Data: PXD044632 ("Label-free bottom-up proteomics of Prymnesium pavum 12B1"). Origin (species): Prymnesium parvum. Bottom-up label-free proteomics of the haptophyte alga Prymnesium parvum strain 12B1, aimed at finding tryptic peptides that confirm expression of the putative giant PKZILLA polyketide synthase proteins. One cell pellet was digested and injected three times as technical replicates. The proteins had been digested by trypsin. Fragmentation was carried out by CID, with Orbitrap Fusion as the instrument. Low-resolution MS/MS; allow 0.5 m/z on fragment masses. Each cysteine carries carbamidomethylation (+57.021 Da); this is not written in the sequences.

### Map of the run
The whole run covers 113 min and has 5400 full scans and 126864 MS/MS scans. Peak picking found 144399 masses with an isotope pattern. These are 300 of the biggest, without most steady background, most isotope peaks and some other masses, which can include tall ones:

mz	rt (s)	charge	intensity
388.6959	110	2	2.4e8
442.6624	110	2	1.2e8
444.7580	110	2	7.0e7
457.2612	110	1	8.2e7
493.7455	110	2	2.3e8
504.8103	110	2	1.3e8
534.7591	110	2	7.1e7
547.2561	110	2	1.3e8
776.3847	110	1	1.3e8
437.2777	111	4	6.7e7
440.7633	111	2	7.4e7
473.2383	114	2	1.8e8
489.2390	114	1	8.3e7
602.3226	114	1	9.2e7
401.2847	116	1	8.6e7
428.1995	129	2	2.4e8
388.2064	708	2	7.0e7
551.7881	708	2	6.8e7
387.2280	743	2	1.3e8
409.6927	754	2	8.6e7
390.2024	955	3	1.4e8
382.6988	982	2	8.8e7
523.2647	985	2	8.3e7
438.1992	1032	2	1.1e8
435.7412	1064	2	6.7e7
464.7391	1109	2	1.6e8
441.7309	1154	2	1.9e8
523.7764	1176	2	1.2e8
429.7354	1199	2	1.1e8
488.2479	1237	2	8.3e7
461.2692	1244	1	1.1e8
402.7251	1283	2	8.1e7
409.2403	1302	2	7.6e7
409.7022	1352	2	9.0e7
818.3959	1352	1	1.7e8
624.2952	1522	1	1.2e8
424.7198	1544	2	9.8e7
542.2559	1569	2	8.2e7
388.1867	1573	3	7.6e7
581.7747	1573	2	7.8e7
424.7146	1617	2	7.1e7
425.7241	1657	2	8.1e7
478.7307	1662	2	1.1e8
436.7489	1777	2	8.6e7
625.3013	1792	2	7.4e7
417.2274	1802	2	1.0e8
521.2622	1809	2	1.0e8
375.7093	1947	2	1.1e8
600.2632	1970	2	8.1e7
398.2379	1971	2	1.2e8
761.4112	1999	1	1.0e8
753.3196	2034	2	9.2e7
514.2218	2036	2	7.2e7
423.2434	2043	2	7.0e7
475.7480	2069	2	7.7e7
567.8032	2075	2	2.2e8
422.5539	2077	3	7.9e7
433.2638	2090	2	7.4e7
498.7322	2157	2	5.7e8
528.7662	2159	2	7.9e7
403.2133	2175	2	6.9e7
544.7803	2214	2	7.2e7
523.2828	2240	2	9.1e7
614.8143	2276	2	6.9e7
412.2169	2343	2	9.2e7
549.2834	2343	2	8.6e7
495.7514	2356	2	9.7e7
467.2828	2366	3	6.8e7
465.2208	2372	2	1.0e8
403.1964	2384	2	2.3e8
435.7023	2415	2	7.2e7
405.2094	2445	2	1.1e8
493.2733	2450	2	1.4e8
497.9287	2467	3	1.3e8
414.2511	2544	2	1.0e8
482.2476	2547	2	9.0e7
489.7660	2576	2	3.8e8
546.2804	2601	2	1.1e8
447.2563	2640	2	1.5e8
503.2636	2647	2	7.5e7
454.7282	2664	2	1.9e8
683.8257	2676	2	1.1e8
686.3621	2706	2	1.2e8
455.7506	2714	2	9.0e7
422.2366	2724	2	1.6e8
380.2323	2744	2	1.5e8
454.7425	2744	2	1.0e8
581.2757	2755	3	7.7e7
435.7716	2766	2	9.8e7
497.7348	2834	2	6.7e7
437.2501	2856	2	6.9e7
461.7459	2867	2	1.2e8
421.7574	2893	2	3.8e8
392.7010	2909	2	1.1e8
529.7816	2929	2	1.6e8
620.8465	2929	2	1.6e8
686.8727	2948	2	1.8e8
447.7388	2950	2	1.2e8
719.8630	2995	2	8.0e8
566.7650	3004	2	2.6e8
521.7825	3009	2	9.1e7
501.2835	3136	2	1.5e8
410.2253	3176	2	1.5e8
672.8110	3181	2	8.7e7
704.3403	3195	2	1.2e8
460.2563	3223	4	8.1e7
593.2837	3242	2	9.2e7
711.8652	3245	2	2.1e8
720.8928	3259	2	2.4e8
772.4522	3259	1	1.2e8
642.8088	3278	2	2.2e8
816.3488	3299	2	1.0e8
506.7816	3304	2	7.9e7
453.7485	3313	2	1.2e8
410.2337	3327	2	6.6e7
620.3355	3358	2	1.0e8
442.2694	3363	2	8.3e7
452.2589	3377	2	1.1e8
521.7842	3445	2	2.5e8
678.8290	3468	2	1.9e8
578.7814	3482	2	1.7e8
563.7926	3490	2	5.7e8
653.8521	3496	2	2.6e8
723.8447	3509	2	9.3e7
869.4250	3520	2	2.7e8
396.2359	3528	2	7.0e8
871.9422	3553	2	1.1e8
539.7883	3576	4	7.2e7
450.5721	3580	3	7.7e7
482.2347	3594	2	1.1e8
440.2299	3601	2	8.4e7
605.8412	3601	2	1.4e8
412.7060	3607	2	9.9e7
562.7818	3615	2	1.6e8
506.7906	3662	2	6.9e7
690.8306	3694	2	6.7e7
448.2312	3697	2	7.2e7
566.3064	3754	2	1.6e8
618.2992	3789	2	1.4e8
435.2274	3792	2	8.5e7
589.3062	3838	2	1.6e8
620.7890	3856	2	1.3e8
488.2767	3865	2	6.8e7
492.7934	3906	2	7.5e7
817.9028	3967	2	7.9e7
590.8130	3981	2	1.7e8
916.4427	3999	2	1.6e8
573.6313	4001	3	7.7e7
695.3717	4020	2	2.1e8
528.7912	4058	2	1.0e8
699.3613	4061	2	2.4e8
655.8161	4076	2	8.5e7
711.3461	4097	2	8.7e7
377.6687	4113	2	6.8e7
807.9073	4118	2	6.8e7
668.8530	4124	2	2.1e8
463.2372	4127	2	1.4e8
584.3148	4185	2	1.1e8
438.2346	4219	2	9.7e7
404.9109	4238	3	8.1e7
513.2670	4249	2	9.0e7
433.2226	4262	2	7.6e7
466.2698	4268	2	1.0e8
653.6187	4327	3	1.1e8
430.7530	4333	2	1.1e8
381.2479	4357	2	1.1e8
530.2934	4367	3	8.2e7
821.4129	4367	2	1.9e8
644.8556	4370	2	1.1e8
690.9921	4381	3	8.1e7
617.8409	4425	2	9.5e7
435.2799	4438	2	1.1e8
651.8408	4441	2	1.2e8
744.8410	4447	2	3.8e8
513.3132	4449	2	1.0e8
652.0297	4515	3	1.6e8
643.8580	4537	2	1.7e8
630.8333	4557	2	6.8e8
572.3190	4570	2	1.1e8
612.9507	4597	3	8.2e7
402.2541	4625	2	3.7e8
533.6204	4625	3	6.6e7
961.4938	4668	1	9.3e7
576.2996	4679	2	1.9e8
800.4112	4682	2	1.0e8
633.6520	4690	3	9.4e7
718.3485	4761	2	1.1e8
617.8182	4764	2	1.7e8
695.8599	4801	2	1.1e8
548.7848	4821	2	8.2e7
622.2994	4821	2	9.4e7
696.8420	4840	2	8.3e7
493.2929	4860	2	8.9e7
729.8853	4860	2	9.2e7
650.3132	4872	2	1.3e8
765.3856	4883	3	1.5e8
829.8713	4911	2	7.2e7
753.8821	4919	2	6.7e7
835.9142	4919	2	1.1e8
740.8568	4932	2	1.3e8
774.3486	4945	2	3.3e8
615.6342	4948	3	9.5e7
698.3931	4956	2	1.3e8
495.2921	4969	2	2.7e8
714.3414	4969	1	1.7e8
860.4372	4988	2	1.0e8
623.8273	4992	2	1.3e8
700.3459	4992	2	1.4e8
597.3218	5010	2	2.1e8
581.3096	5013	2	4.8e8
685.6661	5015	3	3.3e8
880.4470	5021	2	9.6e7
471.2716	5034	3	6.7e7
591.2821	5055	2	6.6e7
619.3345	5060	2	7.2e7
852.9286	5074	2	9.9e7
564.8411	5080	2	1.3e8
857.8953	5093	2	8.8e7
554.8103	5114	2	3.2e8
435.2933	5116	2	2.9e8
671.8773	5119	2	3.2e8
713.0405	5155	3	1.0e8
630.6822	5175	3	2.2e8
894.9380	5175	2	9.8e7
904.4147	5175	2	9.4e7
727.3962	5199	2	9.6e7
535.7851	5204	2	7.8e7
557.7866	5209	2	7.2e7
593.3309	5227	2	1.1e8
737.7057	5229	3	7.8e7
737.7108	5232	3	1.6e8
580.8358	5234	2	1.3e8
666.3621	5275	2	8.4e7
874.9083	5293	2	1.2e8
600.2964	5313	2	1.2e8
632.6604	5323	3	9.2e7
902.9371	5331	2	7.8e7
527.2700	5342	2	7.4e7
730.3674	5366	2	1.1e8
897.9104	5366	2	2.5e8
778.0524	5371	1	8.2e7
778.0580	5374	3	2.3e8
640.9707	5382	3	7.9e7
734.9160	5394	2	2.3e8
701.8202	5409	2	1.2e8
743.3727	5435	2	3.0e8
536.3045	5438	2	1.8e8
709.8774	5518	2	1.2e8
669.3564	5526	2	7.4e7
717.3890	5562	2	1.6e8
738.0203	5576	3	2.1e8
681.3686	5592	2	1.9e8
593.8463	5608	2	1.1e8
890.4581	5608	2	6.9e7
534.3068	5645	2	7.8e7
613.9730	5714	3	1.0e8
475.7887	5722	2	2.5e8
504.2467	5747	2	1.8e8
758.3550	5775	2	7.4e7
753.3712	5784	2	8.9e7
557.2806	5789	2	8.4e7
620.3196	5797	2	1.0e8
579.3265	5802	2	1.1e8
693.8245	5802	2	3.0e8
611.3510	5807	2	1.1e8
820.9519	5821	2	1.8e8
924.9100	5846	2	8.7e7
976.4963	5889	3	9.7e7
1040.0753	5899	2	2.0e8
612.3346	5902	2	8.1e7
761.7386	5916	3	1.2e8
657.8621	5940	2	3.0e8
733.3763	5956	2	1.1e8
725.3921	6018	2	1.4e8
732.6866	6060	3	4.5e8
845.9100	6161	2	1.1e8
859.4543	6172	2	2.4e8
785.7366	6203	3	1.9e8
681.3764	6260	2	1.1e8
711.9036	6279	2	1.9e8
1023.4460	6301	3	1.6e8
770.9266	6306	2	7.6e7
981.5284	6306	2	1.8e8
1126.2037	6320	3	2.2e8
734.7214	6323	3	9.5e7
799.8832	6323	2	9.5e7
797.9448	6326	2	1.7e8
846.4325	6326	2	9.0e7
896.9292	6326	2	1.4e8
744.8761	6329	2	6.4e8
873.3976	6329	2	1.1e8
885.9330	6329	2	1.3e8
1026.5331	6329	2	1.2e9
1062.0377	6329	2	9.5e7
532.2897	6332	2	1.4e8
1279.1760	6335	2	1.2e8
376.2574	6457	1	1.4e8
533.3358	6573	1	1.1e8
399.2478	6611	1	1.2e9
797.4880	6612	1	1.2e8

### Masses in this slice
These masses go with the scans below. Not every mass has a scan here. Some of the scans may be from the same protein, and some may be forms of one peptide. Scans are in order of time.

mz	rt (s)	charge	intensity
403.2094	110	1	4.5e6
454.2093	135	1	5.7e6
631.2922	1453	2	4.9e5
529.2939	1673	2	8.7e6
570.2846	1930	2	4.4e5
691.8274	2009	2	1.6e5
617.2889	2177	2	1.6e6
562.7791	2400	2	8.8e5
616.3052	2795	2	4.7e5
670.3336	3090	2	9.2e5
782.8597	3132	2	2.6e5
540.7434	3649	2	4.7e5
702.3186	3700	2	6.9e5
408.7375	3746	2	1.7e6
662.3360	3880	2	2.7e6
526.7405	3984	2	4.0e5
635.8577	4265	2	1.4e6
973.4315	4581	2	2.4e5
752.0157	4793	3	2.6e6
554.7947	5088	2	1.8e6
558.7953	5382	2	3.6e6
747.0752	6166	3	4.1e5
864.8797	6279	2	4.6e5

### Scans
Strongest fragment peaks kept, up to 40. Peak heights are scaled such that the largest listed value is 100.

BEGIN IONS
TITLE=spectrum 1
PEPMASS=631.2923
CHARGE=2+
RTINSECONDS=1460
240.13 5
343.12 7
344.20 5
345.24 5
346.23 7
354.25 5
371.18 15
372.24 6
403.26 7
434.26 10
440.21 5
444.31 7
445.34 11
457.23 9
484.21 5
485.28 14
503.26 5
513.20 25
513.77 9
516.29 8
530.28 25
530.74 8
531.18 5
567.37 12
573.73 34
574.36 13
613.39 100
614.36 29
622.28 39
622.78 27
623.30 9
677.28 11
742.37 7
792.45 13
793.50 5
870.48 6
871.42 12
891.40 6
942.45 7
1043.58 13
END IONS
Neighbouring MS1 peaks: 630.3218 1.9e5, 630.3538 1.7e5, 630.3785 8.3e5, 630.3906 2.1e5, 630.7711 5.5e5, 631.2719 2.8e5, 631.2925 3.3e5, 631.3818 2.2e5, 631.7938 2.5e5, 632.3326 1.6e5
Suggested sequence: DSPAVDKDMQR, probability 99%
Peak annotations:
precursor-H2O++	622.28
y10++	573.73
y9++	530.28
b4	371.18
y6	792.45
b6-H2O	567.37
y5	677.28
y3	434.26
a4	343.12
b9-NH3	942.45
y7	891.40
y6 isotope	793.50

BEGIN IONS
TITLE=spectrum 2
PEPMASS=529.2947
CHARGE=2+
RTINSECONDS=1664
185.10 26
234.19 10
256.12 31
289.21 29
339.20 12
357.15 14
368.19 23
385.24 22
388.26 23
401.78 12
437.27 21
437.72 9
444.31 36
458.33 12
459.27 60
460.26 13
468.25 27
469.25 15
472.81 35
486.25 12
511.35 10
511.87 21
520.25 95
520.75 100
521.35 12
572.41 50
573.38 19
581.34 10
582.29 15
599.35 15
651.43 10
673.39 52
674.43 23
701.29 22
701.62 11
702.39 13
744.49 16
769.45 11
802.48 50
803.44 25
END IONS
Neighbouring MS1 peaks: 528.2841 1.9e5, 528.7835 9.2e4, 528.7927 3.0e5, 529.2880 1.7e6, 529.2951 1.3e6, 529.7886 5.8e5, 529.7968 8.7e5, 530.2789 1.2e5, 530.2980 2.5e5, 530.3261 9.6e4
Suggested sequence: (ac)-AAATEKPLSK, probability 99%
Peak annotations:
precursor-H2O++	520.75
y5	572.41
y7	802.48
y4	444.31
y9++	472.81
b3	256.12
b5-H2O	468.25
b2	185.10
y7 isotope	803.44
y6	701.29
y8++	437.27
y5 isotope	573.38
b4	357.15
b5	486.25
b4-H2O	339.20
y7++	401.78
y2	234.19

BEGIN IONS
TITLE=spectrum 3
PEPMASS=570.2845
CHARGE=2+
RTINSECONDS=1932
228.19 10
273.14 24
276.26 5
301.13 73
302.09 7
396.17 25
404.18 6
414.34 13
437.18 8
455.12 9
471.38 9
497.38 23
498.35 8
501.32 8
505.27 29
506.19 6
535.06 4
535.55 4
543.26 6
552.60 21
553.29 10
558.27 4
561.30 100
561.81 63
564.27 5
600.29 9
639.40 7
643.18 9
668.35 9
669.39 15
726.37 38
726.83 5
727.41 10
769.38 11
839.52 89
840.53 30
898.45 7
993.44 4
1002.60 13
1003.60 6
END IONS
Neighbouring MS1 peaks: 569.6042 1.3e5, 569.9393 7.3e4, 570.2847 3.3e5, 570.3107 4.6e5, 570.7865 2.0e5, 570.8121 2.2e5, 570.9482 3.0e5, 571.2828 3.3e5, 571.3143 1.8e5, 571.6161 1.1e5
Suggested sequence: QIETYTQTR, probability 99%
Peak annotations:
precursor-H2O++	561.30
y4	505.27
y8-H2O++	497.38
y6	769.38
b4-NH3	455.12
y5	668.35
y7	898.45
y3	404.18
y4 isotope	506.19
y2	276.26
y8-H2O	993.44

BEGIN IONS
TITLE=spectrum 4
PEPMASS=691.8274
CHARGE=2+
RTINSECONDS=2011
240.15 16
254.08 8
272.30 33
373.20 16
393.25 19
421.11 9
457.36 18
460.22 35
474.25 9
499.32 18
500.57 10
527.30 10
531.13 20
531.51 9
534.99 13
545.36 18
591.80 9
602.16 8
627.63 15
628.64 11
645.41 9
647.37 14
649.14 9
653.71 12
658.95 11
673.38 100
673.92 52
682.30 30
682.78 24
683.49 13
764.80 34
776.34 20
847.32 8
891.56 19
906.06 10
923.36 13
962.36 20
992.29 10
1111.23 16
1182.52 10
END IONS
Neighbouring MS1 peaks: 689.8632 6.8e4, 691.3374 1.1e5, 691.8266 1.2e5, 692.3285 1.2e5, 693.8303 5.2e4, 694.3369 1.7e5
Suggested sequence: VTGYADSSAASTPR, probability 99%
Peak annotations:
y4	460.22
y2	272.30
precursor-H2O++	682.78
y5	531.13
y8	776.34
y10	962.36
a4	393.25
b3-H2O	240.15
y3	373.20
b10	923.36
b11-H2O	992.29
y12	1182.52
b4	421.11
y12++	591.80
b5-H2O	474.25
y2-H2O	254.08
y6	602.16

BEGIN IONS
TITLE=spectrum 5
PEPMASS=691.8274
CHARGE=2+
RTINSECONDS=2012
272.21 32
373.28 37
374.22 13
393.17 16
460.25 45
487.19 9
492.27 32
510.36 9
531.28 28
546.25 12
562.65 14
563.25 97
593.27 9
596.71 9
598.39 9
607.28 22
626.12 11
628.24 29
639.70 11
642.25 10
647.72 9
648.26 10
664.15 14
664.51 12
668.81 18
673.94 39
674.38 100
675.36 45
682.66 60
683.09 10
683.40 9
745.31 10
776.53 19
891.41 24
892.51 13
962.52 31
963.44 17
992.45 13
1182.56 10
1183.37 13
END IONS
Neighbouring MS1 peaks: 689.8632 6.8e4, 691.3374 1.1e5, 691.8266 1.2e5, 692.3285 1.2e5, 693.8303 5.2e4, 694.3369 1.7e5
The same precursor as scan 4 and at about the same time. Recurring here: that scan's y2, y3, y4, y5, y8, y10 and y12.
Suggested sequence: VTGYADSSAASTPR, probability 99%
Peak annotations:
y11++	563.25
precursor-H2O++	682.66
y4	460.25
y3	373.28
y2	272.21
b5	492.27
y10	962.52
y5	531.28
y9	891.41
b6	607.28
y8	776.53
y10 isotope	963.44
a4	393.17
b11-H2O	992.45
y3 isotope	374.22
y9 isotope	892.51
y13++	642.25
y12	1182.56

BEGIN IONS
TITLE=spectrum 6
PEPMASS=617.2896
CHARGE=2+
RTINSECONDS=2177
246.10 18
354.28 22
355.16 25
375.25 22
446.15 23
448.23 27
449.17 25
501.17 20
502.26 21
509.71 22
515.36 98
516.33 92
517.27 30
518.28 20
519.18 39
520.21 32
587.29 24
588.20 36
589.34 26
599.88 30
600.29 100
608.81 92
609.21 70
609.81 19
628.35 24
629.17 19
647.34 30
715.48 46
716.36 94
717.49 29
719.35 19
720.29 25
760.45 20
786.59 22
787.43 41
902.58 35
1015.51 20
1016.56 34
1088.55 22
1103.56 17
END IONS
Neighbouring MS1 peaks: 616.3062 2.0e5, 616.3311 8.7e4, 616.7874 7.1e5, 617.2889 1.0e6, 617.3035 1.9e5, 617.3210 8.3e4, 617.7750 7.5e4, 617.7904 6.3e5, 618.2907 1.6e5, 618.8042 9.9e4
Suggested sequence: MSNDASLPAAEK, probability 90%
Peak annotations:
y5	515.36
y7	715.48
b5	519.18
b4	448.23
y6	628.35
y8	786.59
b5-NH3	502.26
y10	1015.51
b5-H2O	501.17
b7	719.35

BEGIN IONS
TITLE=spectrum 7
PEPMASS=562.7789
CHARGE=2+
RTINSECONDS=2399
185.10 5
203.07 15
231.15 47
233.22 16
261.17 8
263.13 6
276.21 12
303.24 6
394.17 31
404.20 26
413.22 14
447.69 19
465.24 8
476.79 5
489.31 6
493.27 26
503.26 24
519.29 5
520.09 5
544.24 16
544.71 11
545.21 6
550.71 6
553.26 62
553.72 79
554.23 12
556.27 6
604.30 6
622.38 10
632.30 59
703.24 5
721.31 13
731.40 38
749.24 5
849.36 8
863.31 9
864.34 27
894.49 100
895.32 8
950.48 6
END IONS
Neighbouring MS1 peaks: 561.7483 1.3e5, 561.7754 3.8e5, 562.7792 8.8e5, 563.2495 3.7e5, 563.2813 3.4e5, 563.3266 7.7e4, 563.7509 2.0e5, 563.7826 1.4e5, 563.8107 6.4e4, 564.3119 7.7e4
Suggested sequence: TEYVEVQTR, probability 99%
Peak annotations:
y7	894.49
precursor-H2O++	553.72
y5	632.30
b2	231.15
y6	731.40
b3	394.17
y3	404.20
b4	493.27
y4	503.26
y7++	447.69
a2	203.07
b6	721.31
y2	276.21
b5	622.38
y7 isotope	895.32
a4	465.24
b7	849.36
b8	950.48
b5-H2O	604.30
b6-H2O	703.24

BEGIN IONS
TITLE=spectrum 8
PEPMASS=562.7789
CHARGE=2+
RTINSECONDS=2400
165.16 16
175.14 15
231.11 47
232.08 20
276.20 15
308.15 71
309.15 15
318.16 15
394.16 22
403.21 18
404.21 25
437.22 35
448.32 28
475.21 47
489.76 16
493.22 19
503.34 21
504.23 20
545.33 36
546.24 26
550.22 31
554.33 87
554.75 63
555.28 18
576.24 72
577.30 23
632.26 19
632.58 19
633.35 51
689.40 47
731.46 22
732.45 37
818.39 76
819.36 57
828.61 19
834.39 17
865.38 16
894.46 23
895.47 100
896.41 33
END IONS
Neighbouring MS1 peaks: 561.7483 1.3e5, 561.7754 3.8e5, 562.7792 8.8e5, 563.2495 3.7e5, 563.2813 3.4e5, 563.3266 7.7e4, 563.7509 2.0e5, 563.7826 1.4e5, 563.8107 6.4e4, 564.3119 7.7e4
The same precursor as scan 7 and at about the same time. Shared peaks include scan 7's b3, b4, y2, y3, y4, y5, y6 and y7.
Suggested sequence: TEYVEVQTR, probability 99%
Peak annotations:
precursor-NH3++	554.75
b4-H2O	475.21
b2	231.11
y3	404.21
y7	894.46
y6	731.46
b3	394.16
y4	503.34
b4	493.22
y5	632.26
y2	276.20
y1	175.14

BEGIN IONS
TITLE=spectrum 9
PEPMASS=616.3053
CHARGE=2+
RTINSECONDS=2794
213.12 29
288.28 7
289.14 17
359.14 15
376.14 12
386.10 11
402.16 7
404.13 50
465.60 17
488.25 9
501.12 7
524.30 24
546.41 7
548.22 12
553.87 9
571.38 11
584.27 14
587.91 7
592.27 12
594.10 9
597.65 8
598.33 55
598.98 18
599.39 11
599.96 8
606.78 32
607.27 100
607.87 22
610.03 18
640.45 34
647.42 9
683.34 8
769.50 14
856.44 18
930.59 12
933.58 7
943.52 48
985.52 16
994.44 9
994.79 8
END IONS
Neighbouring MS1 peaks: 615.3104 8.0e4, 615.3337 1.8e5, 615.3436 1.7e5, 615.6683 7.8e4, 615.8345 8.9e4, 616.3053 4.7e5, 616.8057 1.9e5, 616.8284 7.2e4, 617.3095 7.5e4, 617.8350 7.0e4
Suggested sequence: CQSSEPIAAIR, probability 99%
Peak annotations:
precursor-H2O++	607.27
y9	943.52
y6	640.45
y8	856.44
b2	289.14
b3-NH3	359.14
y7	769.50
b3	376.14
b5	592.27
y2	288.28

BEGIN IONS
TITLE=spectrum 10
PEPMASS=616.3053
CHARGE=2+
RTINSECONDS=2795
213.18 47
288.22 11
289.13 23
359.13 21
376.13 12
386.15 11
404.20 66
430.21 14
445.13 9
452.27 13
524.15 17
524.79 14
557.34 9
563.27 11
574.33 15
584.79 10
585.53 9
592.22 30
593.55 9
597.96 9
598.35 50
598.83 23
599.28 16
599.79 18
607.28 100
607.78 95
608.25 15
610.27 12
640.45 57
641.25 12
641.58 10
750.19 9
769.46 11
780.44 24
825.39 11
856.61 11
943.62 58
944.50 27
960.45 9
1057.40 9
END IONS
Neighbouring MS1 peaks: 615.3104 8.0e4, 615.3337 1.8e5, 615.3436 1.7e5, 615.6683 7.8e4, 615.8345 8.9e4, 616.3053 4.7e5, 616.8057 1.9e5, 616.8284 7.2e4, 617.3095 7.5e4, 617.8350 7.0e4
The same precursor as scan 9 and at about the same time. Recurring here: scan 9's b2, b3, b5, y2, y6, y7, y8 and y9.
Suggested sequence: CQSSEPIAAIR, probability 99%
Peak annotations:
precursor-H2O++	607.28
y9	943.62
y6	640.45
b5	592.22
b2	289.13
b3-NH3	359.13
y4	430.21
b3	376.13
y6 isotope	641.25
y2	288.22
y7	769.46
y8	856.61
b4-H2O	445.13
b10	1057.40

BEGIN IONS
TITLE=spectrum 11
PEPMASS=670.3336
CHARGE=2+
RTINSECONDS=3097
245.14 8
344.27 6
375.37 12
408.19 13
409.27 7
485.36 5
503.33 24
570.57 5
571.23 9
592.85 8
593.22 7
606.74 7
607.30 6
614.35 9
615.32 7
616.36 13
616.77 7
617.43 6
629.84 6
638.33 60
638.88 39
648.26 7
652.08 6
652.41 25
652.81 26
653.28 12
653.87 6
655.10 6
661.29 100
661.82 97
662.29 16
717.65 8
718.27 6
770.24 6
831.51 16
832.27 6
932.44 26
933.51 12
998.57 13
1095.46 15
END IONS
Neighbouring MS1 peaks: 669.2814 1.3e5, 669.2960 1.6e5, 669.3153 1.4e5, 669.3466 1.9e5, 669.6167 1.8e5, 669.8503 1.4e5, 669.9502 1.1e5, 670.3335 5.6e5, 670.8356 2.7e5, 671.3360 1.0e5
Suggested sequence: M(ox)PYTNTLQTVR, probability 99%
Peak annotations:
precursor-H2O++	661.29
y8	932.44
y4	503.33
y7	831.51
y9	1095.46
b3	408.19
y5	616.36
y8 isotope	933.51
y3	375.37
b2	245.14
y6	717.65
y4-H2O	485.36

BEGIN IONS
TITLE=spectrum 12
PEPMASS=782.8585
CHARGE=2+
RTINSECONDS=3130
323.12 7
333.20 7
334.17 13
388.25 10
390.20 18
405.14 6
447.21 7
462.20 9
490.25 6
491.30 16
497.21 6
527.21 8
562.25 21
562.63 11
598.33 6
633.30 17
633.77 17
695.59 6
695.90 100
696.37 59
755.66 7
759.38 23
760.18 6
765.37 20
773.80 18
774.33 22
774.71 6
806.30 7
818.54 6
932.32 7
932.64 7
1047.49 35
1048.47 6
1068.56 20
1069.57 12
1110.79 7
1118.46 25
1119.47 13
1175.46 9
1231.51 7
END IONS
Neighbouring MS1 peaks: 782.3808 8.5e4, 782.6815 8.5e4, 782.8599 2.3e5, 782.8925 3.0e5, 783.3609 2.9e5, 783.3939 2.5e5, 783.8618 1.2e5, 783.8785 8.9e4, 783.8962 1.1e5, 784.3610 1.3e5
Suggested sequence: MMALADNNAAATGSAR, probability 99%
Peak annotations:
y11	1047.49
y12	1118.46
y6	562.25
precursor-H2O++	773.80
y4	390.20
b6 or y7	633.30
y5	491.30
b3	334.17
y12 isotope	1119.47
b12	1175.46
y3	333.20
y13	1231.51
b4	447.21
y11 isotope	1048.47
y9	818.54
a5	490.25

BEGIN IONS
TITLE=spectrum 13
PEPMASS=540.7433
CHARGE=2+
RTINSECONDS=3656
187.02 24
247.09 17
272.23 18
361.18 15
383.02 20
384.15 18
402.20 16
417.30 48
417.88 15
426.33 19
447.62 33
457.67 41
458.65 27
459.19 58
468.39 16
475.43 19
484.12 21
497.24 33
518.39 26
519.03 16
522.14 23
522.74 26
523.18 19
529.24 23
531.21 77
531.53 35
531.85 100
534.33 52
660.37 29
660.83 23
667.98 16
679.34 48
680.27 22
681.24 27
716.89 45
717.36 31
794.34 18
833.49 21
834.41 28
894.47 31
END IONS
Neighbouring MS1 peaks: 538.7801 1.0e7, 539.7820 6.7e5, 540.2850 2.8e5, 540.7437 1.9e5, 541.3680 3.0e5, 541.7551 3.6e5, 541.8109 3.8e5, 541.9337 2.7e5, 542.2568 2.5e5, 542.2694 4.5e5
Suggested sequence: GESGAGFNWR, probability 95%
Peak annotations:
precursor-H2O++	531.85
b6	459.19
y5	679.34
y8++	447.62
y8	894.47
b2	187.02
y5 isotope	680.27
y3	475.43
b5	402.20
y2	361.18

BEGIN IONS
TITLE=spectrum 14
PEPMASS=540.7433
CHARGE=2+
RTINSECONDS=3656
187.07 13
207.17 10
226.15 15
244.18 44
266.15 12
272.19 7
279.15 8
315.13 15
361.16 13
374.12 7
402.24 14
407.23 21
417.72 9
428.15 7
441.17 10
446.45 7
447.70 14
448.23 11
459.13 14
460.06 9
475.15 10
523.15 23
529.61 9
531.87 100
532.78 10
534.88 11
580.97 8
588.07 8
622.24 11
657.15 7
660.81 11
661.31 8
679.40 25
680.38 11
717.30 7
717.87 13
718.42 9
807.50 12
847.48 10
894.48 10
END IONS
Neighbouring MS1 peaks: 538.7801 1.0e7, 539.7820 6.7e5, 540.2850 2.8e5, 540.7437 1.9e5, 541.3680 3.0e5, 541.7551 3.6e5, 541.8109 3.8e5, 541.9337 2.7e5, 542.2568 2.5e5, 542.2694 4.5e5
The same precursor as scan 13 and at about the same time. The peaks in common include that scan's b2, b5, b6, y2, y3, y5, y8 and y8++.
Suggested sequence: GESGAGFNWR, probability 99%
Peak annotations:
precursor-H2O++	531.87
y5	679.40
b6	459.13
b5	402.24
y8++	447.70
b2	187.07
y2	361.16
y7	807.50
y5 isotope	680.38
y4	622.24
y8	894.48
y3	475.15
b6-H2O	441.17
b7-H2O	588.07
y5-H2O	661.31
a5	374.12

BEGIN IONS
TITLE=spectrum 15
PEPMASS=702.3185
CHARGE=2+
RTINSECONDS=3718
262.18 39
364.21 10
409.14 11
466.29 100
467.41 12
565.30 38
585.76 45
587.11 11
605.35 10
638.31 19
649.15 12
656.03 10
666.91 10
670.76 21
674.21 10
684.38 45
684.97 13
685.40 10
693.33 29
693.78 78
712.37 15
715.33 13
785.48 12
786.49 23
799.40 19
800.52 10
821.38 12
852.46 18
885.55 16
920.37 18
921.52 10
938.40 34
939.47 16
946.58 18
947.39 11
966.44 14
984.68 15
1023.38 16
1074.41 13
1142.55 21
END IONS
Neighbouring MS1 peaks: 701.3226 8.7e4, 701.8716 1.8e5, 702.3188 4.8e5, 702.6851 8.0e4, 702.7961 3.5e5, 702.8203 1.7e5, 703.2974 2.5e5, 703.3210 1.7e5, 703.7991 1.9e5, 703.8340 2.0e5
Suggested sequence: AGGGSQM(ox)SFVGFSR, probability 99%
Peak annotations:
y4	466.29
precursor-H2O++	693.78
y2	262.18
y5	565.30
b10	938.40
b12	1142.55
y12++	638.31
y7	799.40
b10-H2O	920.37
y8	946.58
b10 isotope	939.47
y6	712.37
y9	1074.41
y4 isotope	467.41
b9-H2O	821.38
y3	409.14
y8 isotope	947.39
y7 isotope	800.52
b8-H2O	674.21
b7	605.35
b10-H2O isotope	921.52
y13++	666.91

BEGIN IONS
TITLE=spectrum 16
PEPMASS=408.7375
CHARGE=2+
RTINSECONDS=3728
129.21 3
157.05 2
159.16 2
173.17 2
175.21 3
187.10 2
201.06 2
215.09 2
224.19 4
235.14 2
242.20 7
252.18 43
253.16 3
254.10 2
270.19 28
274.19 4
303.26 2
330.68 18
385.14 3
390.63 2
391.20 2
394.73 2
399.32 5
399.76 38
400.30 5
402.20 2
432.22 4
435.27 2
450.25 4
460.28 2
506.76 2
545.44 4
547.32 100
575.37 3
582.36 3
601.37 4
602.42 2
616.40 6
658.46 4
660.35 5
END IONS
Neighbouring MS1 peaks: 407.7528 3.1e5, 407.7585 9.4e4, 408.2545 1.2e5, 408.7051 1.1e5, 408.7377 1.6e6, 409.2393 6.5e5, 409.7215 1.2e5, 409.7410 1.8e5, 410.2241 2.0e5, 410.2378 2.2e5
Suggested sequence: no peptide assigned

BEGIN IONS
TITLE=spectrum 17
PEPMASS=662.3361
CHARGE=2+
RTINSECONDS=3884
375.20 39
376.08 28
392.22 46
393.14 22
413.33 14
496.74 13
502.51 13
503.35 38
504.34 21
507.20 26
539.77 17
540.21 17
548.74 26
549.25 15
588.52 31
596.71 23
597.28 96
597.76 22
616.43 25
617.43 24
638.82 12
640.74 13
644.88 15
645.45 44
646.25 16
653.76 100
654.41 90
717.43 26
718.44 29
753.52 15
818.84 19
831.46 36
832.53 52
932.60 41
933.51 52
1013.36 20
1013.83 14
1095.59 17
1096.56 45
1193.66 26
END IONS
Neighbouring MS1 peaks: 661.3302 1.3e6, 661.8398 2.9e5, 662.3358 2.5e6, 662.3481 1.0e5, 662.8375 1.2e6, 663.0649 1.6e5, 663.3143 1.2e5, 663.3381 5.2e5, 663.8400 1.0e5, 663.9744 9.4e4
Against scan 11, this peptide measures about 16.00 Da lighter. The peaks in common include that scan's y3, y4, y5, y6, y7, y8 and y9. Moved by the same mass: that scan's b3 to 392.22.
Suggested sequence: MPYTNTLQTVR, probability 99%
Peak annotations:
precursor-H2O++	653.76
y10++	597.28
b3	392.22
y8	932.60
y3	375.20
y4	503.35
y7	831.46
y6	717.43
y5	616.43
y9	1095.59

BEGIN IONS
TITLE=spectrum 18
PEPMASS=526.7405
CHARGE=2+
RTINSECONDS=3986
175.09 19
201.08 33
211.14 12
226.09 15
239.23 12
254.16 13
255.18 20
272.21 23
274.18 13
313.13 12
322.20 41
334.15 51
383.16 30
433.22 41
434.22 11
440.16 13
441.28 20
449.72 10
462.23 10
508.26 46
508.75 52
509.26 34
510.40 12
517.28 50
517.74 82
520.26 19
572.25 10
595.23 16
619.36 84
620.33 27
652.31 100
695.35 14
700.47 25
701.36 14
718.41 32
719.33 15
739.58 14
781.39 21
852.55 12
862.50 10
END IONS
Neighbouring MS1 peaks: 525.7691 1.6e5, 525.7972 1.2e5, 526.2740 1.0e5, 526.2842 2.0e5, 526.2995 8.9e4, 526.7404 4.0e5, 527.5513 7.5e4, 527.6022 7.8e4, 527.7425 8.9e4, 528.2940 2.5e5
Suggested sequence: EAAEGSWFR, probability 99%
Peak annotations:
y5	652.31
precursor-H2O++	517.74
y3	508.26
y2	322.20
b2	201.08
b4-H2O	383.16
b3	272.21
y6	781.39
y1	175.09
y4	595.23
b5-H2O	440.16
b3-H2O	254.16
y8++	462.23

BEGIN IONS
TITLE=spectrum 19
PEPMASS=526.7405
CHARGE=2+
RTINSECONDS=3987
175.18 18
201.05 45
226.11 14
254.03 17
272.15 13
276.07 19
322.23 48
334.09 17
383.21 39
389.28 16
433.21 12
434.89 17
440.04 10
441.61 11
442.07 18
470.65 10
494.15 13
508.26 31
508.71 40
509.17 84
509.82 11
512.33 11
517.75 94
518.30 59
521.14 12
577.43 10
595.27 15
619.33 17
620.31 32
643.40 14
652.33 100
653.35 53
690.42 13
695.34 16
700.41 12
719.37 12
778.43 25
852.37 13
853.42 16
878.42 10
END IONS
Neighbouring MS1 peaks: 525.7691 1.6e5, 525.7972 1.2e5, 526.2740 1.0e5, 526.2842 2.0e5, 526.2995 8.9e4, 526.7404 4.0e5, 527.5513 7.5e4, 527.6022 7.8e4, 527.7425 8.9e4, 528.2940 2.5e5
The same precursor as scan 18 and at about the same time. Recurring here: scan 18's b2, b3, y1, y2, y3, y4 and y5.
Suggested sequence: EAAEGSWFR, probability 99%
Peak annotations:
y5	652.33
precursor-H2O++	517.75
y5 isotope	653.35
y2	322.23
b2	201.05
b4-H2O	383.21
y3	508.26
y1	175.18
b3-H2O	254.03
y4	595.27
y7	852.37
b3	272.15
b8	878.42

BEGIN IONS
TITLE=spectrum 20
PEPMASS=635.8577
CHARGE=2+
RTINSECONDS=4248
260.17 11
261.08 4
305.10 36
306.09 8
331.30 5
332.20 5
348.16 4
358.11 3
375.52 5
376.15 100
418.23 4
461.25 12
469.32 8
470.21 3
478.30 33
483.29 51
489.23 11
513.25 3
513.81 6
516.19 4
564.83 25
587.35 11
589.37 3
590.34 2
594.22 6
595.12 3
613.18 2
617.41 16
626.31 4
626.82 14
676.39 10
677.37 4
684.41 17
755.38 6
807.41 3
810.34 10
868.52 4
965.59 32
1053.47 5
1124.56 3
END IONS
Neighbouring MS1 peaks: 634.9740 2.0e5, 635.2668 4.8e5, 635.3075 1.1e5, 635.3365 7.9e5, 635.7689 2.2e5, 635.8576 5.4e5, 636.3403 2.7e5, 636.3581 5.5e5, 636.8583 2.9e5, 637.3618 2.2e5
Suggested sequence: AAYPIAPAALGAGK, probability 99%
Peak annotations:
y11++	483.29
y11	965.59
y12++	564.83
y8 or b7	684.41
precursor-H2O++	626.82
b6 or y7	587.35
y4	332.20
y10	868.52
b13	1124.56

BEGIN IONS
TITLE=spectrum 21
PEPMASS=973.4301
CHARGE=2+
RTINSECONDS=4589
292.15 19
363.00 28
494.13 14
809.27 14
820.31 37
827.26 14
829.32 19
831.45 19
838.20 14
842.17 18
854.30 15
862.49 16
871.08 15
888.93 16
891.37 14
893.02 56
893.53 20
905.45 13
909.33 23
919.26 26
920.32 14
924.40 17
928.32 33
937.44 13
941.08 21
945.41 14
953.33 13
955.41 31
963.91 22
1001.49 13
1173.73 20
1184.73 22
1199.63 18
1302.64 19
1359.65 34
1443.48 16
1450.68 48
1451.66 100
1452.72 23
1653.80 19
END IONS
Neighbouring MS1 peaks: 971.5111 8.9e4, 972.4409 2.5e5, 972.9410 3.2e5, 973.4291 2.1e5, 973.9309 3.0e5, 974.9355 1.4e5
Suggested sequence: DGGEEVGEDLGGGGDVIGEGK, probability 90%
Peak annotations:
y15	1359.65
y13	1173.73
y14	1302.64
y9	831.45
b16	1443.48
y11	945.41
b10	1001.49

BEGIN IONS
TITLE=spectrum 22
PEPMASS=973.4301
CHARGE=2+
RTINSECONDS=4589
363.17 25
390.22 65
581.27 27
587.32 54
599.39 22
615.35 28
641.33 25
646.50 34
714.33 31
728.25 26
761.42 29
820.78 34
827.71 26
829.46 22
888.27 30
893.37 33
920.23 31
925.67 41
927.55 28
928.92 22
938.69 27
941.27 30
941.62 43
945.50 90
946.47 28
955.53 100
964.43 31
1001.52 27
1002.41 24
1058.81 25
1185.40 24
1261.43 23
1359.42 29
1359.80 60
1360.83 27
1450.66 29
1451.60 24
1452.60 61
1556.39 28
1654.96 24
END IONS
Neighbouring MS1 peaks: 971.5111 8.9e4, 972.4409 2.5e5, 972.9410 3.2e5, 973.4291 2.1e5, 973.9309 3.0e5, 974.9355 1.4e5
The same precursor as scan 21 and at about the same time. The peaks in common include that scan's b10, y11 and y15.
Suggested sequence: DGGEEVGEDLGGGGDVIGEGK, probability 90%
Peak annotations:
y11	945.50
y4	390.22
y15	1359.80
b6	587.32
precursor-H2O++	964.43
b9 or y10	888.27
y11-H2O	927.55
y11 isotope	946.47
b10	1001.52
y15 isotope	1360.83
y12	1058.81

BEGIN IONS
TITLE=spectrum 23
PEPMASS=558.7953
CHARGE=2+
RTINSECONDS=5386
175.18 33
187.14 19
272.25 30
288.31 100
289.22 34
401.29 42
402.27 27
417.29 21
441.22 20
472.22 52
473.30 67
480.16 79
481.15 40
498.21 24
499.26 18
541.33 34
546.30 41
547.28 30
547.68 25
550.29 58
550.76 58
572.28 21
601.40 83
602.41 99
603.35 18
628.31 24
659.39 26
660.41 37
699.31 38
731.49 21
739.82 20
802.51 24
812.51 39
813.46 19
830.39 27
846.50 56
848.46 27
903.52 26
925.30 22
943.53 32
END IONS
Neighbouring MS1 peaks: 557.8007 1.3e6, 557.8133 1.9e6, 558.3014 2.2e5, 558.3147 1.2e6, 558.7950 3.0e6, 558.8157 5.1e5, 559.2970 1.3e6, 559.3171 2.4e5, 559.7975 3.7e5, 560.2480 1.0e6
Suggested sequence: SALDALEEIR, probability 99%
Peak annotations:
y2	288.31
y8++	480.16
precursor-H2O++	550.29
y4	546.30
y1	175.18
b3	272.25
y5	659.39
y3	417.29

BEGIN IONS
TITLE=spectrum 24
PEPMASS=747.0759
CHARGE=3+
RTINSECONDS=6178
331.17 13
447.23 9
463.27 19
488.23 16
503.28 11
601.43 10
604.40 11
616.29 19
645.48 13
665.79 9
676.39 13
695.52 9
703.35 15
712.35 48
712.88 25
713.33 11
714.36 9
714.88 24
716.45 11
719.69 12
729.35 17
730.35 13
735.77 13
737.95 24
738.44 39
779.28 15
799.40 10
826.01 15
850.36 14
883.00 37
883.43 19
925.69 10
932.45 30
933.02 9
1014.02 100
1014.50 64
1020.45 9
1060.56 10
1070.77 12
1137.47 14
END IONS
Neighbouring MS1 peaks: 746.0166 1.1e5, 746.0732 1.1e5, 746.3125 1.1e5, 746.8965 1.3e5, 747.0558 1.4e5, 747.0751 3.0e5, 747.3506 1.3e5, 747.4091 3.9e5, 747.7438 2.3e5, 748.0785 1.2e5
Suggested sequence: VLYVNNIPHEPLAYLQTVR, probability 99%
Peak annotations:
y17++	1014.02
y12++	712.35
y15++	883.00
y16++	932.45
y5	616.29
b6	703.35
y14++	826.01
y6	779.28
y7	850.36
y17+++	676.39
y18++	1070.77
y4	503.28
y9	1060.56
b7-NH3	799.40
b12++	695.52
a4	447.23

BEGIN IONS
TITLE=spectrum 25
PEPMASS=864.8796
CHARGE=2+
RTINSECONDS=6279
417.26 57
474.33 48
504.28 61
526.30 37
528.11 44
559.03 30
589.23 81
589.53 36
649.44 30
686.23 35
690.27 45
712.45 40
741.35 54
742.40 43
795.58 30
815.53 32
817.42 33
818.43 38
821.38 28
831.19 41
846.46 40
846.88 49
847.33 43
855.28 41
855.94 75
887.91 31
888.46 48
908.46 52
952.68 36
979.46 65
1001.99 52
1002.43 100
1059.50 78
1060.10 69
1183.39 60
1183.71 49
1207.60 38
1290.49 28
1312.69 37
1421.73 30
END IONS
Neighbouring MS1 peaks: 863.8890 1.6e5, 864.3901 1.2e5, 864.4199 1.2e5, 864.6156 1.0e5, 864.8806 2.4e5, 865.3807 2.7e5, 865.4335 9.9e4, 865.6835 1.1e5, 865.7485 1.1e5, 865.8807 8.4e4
Suggested sequence: unassigned

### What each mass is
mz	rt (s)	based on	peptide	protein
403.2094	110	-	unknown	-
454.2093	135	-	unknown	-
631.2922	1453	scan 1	DSPAVDKDMQR	MIR domain-containing protein (A0AB34IY65)
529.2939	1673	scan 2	(ac)-AAATEKPLSK	Mitochondrial 2-oxoglutarate/malate carrier protein (A0AB34J449)
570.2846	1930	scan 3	QIETYTQTR	MIR domain-containing protein (A0AB34IY65)
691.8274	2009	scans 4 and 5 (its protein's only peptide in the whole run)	VTGYADSSAASTPR	Cyclic nucleotide-binding domain-containing protein (A0AB34JIU5) (rests on one peptide)
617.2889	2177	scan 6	MSNDASLPAAEK	Mitochondrial 2-oxoglutarate/malate carrier protein (A0AB34J449)
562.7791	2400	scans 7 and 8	TEYVEVQTR	Transcription elongation factor S-II (A0AB34IBS1)
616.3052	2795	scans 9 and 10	CQSSEPIAAIR	Uncharacterized protein (A0AB34IE83)
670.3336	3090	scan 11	M(ox)PYTNTLQTVR	Mitochondrial 2-oxoglutarate/malate carrier protein (A0AB34J449)
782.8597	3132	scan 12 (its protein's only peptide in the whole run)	MMALADNNAAATGSAR	LMBR1 domain-containing protein 2 homolog (A0AB34KBW1) (rests on one peptide)
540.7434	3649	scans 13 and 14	GESGAGFNWR	MIR domain-containing protein (A0AB34IY65)
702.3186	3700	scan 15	AGGGSQM(ox)SFVGFSR	Mitochondrial 2-oxoglutarate/malate carrier protein (A0AB34J449)
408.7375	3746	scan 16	unknown	-
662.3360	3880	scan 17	MPYTNTLQTVR	Mitochondrial 2-oxoglutarate/malate carrier protein (A0AB34J449)
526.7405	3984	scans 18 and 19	EAAEGSWFR	MIR domain-containing protein (A0AB34IY65)
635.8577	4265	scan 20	AAYPIAPAALGAGK	RRM domain-containing protein (A0AB34JVR5)
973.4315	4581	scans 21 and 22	DGGEEVGEDLGGGGDVIGEGK	K Homology domain-containing protein (A0AB34JE13)
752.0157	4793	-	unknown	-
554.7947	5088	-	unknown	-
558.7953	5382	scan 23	SALDALEEIR	Uncharacterized protein (A0AB34IE83)
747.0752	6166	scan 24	VLYVNNIPHEPLAYLQTVR	MIR domain-containing protein (A0AB34IY65)
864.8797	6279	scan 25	unknown	-

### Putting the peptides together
- Scans 1, 3, 13, 14, 18, 19 and 24: 5 peptides of MIR domain-containing protein (AB1Y20_006454, A0AB34IY65). These scans cover residues 158-166, 754-772, 996-1005, 1266-1276 and 1541-1549 of its 2685 residues.
- Scans 2, 6, 11, 15 and 17: 4 peptides of Mitochondrial 2-oxoglutarate/malate carrier protein (AB1Y20_005852, A0AB34J449). These scans cover residues 2-11, 46-59, 135-146 and 245-255 of its 300 residues.
- Scans 9, 10 and 23: 2 peptides of Uncharacterized protein (AB1Y20_014704, A0AB34IE83). These scans cover residues 291-300 and 445-455 of its 536 residues.